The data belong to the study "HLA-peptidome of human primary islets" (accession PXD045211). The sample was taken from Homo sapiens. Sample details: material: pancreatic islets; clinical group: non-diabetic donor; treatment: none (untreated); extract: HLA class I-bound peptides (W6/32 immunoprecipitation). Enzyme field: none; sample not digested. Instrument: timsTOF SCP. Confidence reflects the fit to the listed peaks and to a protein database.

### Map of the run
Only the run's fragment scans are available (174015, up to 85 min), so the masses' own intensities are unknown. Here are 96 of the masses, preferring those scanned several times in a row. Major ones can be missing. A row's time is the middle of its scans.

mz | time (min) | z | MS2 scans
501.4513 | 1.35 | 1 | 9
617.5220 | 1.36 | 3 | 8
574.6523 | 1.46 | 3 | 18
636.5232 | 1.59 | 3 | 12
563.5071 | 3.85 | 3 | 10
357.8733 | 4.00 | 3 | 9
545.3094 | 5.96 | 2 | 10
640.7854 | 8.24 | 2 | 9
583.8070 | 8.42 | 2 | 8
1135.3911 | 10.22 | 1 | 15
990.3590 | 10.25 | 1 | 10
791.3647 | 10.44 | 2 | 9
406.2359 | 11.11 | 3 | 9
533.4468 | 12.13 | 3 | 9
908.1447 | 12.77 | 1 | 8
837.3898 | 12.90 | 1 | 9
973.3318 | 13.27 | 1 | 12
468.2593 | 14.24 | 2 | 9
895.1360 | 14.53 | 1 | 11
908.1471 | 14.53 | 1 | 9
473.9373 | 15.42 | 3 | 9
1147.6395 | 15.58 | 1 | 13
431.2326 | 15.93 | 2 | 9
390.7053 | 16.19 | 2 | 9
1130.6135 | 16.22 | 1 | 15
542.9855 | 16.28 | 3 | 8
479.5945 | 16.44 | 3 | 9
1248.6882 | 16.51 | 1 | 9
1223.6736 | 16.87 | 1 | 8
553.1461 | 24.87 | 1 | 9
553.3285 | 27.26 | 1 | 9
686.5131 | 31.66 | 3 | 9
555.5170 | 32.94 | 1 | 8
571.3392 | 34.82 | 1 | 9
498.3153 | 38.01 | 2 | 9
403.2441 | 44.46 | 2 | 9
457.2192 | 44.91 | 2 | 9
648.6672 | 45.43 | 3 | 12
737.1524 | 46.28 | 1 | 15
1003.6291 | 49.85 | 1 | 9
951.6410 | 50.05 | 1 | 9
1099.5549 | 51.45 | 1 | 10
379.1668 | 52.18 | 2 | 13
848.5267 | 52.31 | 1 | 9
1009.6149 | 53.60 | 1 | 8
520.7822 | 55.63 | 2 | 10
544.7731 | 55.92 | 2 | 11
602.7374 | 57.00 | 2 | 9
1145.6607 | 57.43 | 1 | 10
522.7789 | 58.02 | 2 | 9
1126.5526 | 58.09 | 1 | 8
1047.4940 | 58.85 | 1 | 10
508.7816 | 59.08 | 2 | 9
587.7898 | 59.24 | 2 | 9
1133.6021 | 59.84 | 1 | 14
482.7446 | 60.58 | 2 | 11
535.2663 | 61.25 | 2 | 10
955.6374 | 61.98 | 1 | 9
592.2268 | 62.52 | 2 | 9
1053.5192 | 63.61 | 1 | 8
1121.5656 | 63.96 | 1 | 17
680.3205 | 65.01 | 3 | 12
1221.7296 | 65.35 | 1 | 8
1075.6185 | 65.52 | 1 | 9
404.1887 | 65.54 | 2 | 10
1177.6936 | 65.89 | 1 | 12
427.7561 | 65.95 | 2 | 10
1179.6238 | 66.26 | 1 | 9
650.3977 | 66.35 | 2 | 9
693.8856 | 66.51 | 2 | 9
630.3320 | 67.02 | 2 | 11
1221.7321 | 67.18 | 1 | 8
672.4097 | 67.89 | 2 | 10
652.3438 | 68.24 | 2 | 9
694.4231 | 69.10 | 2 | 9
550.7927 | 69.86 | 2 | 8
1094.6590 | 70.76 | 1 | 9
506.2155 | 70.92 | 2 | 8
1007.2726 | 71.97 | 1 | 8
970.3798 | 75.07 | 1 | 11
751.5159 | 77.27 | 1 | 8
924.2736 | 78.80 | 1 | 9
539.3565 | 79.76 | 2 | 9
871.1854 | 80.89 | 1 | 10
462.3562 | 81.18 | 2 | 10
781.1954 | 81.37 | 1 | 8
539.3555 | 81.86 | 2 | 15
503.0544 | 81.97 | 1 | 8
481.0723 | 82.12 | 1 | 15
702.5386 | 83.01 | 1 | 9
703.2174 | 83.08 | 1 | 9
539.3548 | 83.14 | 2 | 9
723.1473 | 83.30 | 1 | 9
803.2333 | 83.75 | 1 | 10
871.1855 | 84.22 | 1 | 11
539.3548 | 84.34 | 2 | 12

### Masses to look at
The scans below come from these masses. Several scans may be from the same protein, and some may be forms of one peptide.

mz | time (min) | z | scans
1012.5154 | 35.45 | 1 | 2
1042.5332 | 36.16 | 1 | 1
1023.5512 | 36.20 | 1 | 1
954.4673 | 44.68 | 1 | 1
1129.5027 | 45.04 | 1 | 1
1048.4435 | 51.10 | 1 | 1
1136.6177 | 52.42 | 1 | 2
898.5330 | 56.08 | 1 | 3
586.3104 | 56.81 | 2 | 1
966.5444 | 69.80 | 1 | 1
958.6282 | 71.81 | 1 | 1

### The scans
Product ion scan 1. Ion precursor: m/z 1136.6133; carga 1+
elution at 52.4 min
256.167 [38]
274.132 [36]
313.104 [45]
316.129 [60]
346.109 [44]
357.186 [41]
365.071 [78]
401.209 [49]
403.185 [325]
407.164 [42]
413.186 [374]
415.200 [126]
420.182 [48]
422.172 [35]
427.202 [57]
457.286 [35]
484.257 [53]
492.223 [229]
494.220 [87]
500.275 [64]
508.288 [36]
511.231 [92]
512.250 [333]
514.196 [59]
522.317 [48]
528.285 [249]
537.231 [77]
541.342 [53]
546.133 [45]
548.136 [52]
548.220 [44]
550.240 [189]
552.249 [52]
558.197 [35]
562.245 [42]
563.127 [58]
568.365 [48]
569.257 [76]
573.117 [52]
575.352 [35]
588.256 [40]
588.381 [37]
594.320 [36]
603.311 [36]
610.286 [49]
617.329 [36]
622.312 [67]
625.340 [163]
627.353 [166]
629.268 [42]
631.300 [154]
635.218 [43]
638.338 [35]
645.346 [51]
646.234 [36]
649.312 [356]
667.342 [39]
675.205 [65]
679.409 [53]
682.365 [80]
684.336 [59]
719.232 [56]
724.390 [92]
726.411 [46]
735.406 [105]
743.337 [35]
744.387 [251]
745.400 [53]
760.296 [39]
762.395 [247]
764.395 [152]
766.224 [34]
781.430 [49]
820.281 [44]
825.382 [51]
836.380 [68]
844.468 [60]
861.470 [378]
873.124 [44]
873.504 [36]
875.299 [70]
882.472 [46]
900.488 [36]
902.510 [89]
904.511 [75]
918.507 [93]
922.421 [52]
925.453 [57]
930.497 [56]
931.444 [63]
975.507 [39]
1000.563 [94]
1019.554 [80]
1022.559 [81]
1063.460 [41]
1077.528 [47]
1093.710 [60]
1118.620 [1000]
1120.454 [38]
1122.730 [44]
Fragment assignments:
ion	m/z
int(PWE)	413.186
int(WEV)	415.200
int(PWEV)	512.250
int(WEVI)	528.285
b4	550.240
int(PWEVI)	625.340
b5-H2O	631.300
b5	649.312
b6-H2O	744.387
b6-H2O M+1	745.400
b6	762.395
b7	861.470
b8-H2O	900.488
y8	902.510
b8	918.507
b9	1019.554
parent-H2O	1118.620
Best candidate: HPWEVIVGTV [secure, 99%]
Source protein: 3-hydroxy-3-methylglutaryl-coenzyme A reductase (HMGCR, P04035)

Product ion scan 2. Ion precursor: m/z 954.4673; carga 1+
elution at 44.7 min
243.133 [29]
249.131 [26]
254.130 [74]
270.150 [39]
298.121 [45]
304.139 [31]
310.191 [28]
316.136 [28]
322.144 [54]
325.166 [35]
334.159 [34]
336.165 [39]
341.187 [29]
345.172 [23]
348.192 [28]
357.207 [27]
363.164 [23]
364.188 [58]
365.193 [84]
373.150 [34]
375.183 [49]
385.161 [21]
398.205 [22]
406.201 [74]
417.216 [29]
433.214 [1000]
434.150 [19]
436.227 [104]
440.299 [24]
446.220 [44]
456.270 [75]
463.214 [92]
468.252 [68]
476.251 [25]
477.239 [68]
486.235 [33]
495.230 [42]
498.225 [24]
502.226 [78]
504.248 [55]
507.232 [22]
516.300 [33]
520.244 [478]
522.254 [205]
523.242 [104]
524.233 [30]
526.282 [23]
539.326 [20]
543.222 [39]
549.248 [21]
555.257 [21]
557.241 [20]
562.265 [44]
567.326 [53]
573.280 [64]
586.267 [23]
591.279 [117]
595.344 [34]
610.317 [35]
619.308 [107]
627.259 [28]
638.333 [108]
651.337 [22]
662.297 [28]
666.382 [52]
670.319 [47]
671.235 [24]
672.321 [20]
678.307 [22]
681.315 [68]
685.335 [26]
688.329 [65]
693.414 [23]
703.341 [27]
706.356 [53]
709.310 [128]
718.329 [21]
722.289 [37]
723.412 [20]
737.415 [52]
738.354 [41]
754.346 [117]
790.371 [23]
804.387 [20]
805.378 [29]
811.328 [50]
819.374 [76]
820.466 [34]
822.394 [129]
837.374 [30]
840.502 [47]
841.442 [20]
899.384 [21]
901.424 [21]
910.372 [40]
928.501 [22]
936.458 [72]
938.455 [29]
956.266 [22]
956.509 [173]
Fragment assignments:
ion	m/z
y2	249.131
int(PSM-H2O)	298.121
int(PSM)	316.136
int(YAS)	322.144
y3	336.165
int(LYA)	348.192
b3	364.188
b4-H2O	417.216
y4	433.214
y5-H2O	502.226
b5-H2O	504.248
y5	520.244
b5	522.254
y6-H2O	573.280
y6	591.279
b6	619.308
b7-H2O	688.329
b7	706.356
y7	754.346
b8-H2O	819.374
b8	837.374
parent-H2O	936.458
Best candidate: SLYASPSMV [secure, 99%]
Source protein: Serine/threonine-protein kinase/endoribonuclease IRE1 (ERN1, O75460)

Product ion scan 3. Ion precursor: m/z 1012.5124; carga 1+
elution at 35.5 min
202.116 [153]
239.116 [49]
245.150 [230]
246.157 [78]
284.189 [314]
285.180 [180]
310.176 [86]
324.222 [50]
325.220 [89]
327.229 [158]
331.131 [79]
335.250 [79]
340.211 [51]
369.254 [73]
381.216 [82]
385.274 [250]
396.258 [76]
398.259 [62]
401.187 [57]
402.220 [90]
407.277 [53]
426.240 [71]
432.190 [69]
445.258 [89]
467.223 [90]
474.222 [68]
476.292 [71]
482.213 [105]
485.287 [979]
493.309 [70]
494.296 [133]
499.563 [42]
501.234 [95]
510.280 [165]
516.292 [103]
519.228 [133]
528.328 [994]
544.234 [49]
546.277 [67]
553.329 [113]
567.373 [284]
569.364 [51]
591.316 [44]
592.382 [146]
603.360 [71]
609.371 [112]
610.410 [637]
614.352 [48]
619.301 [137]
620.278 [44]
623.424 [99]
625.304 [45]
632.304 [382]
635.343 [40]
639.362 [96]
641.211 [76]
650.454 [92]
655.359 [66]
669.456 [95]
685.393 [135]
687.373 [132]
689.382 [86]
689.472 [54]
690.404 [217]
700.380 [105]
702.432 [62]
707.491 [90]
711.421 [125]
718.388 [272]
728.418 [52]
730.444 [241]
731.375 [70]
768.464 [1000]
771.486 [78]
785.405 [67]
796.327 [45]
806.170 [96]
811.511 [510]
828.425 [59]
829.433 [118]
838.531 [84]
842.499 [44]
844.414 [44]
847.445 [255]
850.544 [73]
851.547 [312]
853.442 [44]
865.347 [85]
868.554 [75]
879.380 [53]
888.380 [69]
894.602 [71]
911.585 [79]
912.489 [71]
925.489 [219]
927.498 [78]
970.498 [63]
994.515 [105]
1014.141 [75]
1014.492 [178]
Fragment assignments:
ion	m/z
b4	381.216
y3	432.190
b5-H2O	476.292
b5	494.296
y4	519.228
y5	632.304
a7	690.404
b7-H2O	700.380
b7	718.388
y6	731.375
y7	828.425
b8-H2O	829.433
b8	847.445
y8	925.489
parent-H2O	994.515
Best candidate: SPPVLSHEF [probable, 90%]
Source protein: Translocating chain-associated membrane protein 1 (TRAM1, Q15629)

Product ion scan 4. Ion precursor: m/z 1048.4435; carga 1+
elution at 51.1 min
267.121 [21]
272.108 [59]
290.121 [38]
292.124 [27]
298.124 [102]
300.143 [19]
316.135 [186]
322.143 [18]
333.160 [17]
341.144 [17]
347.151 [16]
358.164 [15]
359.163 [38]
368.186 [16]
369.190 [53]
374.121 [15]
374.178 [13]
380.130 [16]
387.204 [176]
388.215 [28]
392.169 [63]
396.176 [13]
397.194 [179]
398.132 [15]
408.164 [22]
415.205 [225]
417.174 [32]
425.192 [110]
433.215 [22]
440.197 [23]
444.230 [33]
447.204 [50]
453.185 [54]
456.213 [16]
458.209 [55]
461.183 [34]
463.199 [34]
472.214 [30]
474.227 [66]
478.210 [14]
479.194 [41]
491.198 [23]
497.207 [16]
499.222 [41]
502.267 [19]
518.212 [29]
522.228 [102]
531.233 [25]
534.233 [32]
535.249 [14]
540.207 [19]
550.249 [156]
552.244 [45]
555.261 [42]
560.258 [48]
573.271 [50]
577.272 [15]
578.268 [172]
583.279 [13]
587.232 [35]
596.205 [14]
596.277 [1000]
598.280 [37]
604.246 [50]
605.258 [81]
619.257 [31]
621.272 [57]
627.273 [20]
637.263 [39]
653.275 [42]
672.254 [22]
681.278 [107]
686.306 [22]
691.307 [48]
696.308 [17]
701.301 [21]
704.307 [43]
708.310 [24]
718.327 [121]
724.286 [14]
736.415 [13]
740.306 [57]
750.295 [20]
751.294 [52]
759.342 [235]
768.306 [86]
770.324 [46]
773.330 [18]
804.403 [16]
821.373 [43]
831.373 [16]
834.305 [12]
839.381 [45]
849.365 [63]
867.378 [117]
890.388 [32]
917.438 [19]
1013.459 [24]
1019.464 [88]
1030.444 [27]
Fragment assignments:
ion	m/z
b3	290.121
int(PMS-H2O)	298.124
int(PMS)	316.135
y3	368.186
int(MYP)	392.169
int(PMSV)	415.205
a4	425.192
b4	453.185
int(YPMS)	479.194
y4	499.222
b5	550.249
y5-H2O	578.268
y5	596.277
a6	653.275
b6	681.278
a7	740.306
b7-H2O	750.295
y6	759.342
b7	768.306
a8	839.381
b8-H2O	849.365
b8	867.378
y7	890.388
parent-H2O	1030.444
Best candidate: GTMYPMSVY [secure, 99%]
Source protein: Zinc transporter 6 (SLC30A6, Q6NXT4)

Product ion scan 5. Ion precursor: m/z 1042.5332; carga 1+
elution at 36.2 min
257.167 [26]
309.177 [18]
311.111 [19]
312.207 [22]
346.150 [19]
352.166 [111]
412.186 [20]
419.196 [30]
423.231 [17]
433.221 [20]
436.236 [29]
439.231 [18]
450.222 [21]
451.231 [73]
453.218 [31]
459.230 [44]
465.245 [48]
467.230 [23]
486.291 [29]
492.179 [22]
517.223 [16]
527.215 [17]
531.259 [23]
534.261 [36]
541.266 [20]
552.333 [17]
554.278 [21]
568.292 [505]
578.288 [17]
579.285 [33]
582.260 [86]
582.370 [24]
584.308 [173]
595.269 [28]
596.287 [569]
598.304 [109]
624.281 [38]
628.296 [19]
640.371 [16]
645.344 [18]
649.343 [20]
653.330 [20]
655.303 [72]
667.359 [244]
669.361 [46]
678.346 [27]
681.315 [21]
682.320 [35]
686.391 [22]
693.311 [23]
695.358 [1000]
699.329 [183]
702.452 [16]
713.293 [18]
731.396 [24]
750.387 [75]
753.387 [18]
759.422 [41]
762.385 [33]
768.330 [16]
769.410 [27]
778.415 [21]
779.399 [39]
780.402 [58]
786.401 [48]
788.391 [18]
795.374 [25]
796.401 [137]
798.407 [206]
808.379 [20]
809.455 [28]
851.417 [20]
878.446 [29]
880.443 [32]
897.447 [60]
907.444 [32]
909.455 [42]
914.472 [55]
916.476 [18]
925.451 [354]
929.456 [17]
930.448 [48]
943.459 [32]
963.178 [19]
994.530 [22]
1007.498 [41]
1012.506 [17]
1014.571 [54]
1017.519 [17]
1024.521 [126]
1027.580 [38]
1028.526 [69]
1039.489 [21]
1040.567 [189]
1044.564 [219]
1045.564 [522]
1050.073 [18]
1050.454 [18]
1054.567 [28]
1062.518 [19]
Fragment assignments:
ion	m/z
int(MVD)	346.150
int(VDH)	352.166
int(VDHV)	451.231
int(DHVT)	453.218
b4	459.230
int(HVTE)	467.230
a5	568.292
b5-H2O	578.288
y5	584.308
b5	596.287
a6	667.359
y6-H2O	681.315
b6	695.358
y6	699.329
y7-H2O	780.402
b7	796.401
y7	798.407
a8	897.447
b8-H2O	907.444
b8	925.451
y8	929.456
parent-H2O	1024.521
Best candidate: LMVDHVTEV [secure, 99%]
Source protein: Steroid receptor RNA activator 1 (SRA1, Q9HD15)

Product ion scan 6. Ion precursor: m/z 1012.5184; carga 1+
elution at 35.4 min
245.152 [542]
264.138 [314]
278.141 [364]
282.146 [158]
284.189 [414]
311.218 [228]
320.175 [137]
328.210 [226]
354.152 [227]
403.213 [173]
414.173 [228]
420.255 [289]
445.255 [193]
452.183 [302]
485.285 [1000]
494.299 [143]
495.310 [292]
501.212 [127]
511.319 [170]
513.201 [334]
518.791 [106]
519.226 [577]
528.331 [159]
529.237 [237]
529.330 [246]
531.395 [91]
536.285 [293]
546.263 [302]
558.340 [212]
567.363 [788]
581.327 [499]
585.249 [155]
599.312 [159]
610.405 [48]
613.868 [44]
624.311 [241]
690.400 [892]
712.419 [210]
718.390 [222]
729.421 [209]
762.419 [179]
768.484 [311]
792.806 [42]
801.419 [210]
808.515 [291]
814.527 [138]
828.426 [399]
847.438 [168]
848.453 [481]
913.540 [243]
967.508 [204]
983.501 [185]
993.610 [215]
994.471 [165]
Same precursor as scan 3 and at about the same time. Recurring here: that scan's b5, b7, b8, y4 and y7.
Fragment assignments:
ion	m/z
b3	282.146
y3-H2O	414.173
b5	494.299
y4-H2O	501.212
y4	519.226
b6	581.327
a7	690.400
b7	718.390
y7	828.426
b8	847.438
Best candidate: SPPVLSHEF [secure, 99%]
Source protein: Translocating chain-associated membrane protein 1 (TRAM1, Q15629)

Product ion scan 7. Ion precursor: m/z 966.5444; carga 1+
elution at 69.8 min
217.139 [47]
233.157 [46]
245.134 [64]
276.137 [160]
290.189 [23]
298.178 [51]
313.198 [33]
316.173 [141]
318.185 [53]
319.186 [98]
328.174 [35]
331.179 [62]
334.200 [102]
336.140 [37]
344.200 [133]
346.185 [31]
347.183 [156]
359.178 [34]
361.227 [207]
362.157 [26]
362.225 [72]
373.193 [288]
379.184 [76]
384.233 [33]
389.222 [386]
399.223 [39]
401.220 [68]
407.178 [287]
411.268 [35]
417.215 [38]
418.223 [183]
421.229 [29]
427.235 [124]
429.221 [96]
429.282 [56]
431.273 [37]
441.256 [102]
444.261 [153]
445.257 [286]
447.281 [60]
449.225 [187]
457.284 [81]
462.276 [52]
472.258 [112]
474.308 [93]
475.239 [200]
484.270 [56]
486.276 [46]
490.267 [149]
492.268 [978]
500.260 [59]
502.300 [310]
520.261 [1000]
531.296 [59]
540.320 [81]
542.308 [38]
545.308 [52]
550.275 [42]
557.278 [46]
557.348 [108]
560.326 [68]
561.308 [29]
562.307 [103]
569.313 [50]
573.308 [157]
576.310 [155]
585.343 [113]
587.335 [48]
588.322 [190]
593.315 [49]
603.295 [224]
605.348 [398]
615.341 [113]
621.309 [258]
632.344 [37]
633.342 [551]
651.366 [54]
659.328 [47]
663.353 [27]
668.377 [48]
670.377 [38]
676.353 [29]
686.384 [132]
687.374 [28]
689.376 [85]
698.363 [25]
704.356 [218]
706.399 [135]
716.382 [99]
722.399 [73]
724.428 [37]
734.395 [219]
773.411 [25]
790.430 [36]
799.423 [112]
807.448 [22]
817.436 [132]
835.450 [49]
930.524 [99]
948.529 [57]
Fragment assignments:
ion	m/z
a2	217.139
y2	233.157
b2	245.134
int(AGF)	276.137
b3	316.173
int(GFI)	318.185
y3	334.200
b4	373.193
int(LAGF)	389.222
y4-H2O	429.282
y4	447.281
a5	492.268
b5	520.261
a6	605.348
b6-H2O	615.341
b6	633.342
y6	651.366
a7	706.399
b7-H2O	716.382
y7	722.399
b7	734.395
a8	807.448
b8-H2O	817.436
b8	835.450
parent-H2O	948.529
Best candidate: MLAGFITTL [secure, 99%]
Source protein: Transmembrane protein 242 (TMEM242, Q9NWH2)

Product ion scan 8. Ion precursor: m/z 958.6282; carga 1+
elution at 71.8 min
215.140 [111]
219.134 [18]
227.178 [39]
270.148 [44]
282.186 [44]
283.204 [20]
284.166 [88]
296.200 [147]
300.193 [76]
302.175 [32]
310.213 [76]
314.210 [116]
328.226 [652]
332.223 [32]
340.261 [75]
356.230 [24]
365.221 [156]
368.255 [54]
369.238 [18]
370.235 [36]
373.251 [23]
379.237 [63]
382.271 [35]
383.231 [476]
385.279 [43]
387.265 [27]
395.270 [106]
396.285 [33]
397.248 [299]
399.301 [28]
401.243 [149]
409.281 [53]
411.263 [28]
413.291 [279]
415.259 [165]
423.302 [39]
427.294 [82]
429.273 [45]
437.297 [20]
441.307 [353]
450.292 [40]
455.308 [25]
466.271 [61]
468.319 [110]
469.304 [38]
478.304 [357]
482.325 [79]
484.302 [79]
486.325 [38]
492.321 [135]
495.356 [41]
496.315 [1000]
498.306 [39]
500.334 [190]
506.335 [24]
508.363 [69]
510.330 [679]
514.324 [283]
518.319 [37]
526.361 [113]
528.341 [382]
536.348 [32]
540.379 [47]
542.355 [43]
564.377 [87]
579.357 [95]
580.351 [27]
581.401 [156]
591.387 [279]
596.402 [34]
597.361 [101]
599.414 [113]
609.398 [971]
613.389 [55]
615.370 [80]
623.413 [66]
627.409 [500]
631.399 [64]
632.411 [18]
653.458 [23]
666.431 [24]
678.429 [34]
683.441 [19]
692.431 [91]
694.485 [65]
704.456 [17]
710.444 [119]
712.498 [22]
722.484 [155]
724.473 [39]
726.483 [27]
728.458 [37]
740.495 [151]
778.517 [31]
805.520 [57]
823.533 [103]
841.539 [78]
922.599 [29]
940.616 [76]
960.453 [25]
Fragment assignments:
ion	m/z
b2	215.140
y2	219.134
int(LSV-H2O)	282.186
int(LSV)	300.193
y3-H2O	314.210
b3	328.226
y3	332.223
int(LIL)	340.261
int(SVLT)	401.243
b4-H2O	423.302
int(LILS)	427.294
b4	441.307
b5-H2O	510.330
y5	518.319
b5	528.341
a6	599.414
b6-H2O	609.398
y6-H2O	613.389
b6	627.409
y6	631.399
y6 M+1	632.411
a7	712.498
b7-H2O	722.484
y7-H2O	726.483
b7	740.495
b8-H2O	823.533
b8	841.539
parent-H2O	940.616
Best candidate: TLILSVLTV [secure, 98%]
Source protein: Translocating chain-associated membrane protein 1 (TRAM1, Q15629)

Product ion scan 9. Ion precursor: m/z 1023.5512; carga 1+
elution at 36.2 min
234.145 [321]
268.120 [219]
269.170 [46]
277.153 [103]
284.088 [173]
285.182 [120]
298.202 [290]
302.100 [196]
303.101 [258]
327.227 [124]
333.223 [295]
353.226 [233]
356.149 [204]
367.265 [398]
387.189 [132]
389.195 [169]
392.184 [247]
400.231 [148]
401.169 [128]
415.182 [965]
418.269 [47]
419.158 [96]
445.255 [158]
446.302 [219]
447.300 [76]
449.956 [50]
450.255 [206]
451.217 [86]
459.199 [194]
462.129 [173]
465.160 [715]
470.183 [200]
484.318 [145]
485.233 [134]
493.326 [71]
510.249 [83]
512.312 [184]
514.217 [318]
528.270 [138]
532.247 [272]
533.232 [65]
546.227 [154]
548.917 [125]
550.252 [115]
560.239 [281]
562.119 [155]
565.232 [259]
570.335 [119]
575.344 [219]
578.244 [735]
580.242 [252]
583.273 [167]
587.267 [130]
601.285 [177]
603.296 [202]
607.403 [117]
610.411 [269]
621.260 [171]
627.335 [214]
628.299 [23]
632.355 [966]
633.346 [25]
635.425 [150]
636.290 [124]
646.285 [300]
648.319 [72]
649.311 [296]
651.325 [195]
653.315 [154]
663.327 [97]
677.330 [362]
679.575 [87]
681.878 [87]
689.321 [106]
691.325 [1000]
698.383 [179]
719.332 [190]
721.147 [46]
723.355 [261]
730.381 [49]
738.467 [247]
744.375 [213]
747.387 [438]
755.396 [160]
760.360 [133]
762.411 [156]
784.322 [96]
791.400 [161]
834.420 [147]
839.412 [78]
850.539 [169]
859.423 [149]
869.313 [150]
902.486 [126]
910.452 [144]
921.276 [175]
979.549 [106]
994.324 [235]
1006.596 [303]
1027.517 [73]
Fragment assignments:
ion	m/z
y2	234.145
b2	277.153
int(DGE-H2O)	284.088
int(DGE)	302.100
y3	333.223
b3	392.184
int(DGEL)	415.182
y4	446.302
y4 M+1	447.300
int(YDGE)	465.160
a5	550.252
b5-H2O	560.239
y5	575.344
b5	578.244
y6	632.355
a6	663.327
b6	691.325
y7-NH3	730.381
y7	747.387
b8-H2O	859.423
y8	910.452
Best candidate: IYDGELVSK [secure, 99%]
Source protein: UDP-N-acetylglucosamine transporter (SLC35A3, Q9Y2D2)

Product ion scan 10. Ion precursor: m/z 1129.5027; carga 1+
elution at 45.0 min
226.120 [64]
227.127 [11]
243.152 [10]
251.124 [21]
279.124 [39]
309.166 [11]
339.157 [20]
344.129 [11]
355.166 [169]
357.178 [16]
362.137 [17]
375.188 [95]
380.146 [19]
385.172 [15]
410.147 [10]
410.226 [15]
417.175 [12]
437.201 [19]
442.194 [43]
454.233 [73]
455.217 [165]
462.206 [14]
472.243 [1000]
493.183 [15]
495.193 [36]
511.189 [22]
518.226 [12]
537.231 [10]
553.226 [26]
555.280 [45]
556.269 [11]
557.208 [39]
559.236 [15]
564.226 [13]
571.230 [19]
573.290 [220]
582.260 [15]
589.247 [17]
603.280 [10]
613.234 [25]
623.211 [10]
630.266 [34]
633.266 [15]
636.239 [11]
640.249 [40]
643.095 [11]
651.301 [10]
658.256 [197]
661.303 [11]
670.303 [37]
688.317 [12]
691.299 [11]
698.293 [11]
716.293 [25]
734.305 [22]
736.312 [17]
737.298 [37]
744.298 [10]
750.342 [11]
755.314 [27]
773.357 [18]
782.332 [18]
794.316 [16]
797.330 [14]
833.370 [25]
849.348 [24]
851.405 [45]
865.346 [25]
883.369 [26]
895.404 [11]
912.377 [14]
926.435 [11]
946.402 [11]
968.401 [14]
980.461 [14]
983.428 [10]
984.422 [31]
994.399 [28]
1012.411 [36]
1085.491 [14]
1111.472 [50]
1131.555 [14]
Fragment assignments:
ion	m/z
int(PQ)	226.120
int(PQ) M+1	227.127
a2	251.124
int(PQE)	355.166
y3-H2O	357.178
int(YDT-H2O)	362.137
y3	375.188
int(YDT)	380.146
int(DTPQ)	442.194
y4-H2O	454.233
y4-NH3	455.217
y4	472.243
int(MYDT)	511.189
y5-H2O	555.280
y5-NH3	556.269
b4	557.208
y5	573.290
a5	630.266
b5-H2O	640.249
b5	658.256
y6-H2O	670.303
y6	688.317
b6-H2O	737.298
b6	755.314
y7-H2O	833.370
b7	883.369
a8	984.422
b8-H2O	994.399
b8	1012.411
parent-H2O	1111.472
Best candidate: FMYDTPQEV [secure, 99%]
Source protein: Complement factor B (CFB, P00751)

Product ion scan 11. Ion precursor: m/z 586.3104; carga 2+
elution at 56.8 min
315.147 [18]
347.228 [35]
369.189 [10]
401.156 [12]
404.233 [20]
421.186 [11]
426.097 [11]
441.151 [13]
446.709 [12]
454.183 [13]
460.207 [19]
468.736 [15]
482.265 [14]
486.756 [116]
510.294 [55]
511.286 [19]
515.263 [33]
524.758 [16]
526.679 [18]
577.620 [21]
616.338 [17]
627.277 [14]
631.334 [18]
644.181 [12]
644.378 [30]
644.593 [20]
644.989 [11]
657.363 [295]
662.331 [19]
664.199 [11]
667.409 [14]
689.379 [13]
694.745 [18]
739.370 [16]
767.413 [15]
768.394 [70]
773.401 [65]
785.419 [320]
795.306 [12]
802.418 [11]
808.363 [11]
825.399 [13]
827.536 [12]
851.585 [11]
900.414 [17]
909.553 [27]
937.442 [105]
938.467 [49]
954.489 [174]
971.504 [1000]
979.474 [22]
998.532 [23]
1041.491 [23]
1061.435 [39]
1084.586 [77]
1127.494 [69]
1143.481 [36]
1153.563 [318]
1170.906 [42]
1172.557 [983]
Fragment assignments:
ion	m/z
int(WQ)	315.147
y3	347.228
b3-H2O	369.189
y4	510.294
b4	515.263
y5	657.363
b5	662.331
y6-H2O	767.413
y6-NH3	768.394
y6	785.419
b6-NH3	808.363
b6	825.399
y7	971.504
y8	1084.586
Best candidate: SLWQFYLSK [secure, 99%]
Source protein: 3-hydroxy-3-methylglutaryl-coenzyme A reductase (HMGCR, P04035)

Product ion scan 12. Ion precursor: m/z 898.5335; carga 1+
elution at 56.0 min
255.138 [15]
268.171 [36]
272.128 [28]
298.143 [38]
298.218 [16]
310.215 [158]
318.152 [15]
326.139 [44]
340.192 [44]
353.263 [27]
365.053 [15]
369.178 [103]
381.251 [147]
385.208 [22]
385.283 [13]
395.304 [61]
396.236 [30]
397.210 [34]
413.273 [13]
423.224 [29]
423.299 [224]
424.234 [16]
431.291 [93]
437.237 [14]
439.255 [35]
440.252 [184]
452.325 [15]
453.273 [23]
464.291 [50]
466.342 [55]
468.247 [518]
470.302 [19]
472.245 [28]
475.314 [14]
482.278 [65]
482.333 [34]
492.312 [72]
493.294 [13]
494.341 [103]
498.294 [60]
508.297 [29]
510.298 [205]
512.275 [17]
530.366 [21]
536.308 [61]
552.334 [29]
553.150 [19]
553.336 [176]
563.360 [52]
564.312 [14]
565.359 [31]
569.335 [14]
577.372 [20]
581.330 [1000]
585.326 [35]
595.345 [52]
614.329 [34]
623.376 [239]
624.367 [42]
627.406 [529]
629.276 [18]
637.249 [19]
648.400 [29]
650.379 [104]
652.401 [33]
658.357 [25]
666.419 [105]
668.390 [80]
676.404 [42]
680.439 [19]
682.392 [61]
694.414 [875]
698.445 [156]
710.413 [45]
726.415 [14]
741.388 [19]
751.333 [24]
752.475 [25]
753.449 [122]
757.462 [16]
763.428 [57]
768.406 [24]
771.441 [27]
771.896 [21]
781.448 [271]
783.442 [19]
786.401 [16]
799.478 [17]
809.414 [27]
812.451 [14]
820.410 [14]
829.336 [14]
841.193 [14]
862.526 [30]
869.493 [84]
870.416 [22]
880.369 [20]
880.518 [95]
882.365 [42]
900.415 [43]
Fragment assignments:
ion	m/z
int(APV)	268.171
b3	272.128
int(EAP)	298.143
int(PVI)	310.215
b4	369.178
int(APVI)	381.251
int(EAPV)	397.210
y4-H2O	413.273
int(PVIL)	423.299
y4	431.291
a5	440.252
b5	468.247
y5	530.366
a6	553.336
b6	581.330
y6	627.406
a7	666.419
b7-H2O	676.404
y7-H2O	680.439
b7	694.414
y7	698.445
a8	753.449
b8-H2O	763.428
b8	781.448
parent-H2O	880.518
Best candidate: AEAPVILSV [secure, 99%]
Source protein: ADAMTS-like protein 3 (ADAMTSL3, P82987)

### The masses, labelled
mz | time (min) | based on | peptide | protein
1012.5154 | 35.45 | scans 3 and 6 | SPPVLSHEF | TRAM1
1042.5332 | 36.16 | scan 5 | LMVDHVTEV | SRA1
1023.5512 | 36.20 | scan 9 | IYDGELVSK | SLC35A3
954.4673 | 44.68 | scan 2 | SLYASPSMV | ERN1
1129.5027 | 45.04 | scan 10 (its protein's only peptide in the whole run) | FMYDTPQEV | CFB (rests on one peptide)
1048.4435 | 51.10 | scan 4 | GTMYPMSVY | SLC30A6
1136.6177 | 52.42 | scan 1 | HPWEVIVGTV | HMGCR
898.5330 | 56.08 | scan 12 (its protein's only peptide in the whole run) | AEAPVILSV | ADAMTSL3 (rests on one peptide)
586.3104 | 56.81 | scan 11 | SLWQFYLSK | HMGCR
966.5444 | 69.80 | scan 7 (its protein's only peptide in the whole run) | MLAGFITTL | TMEM242 (rests on one peptide)
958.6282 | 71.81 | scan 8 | TLILSVLTV | TRAM1

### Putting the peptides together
- Scans 1 and 11: 2 peptides of 3-hydroxy-3-methylglutaryl-coenzyme A reductase (HMGCR, P04035). These scans cover residues 16-25 and 306-314 of its 888 residues.
- Scans 3, 6 and 8: 2 peptides of Translocating chain-associated membrane protein 1 (TRAM1, Q15629). These scans cover residues 10-18 and 264-272 of its 374 residues.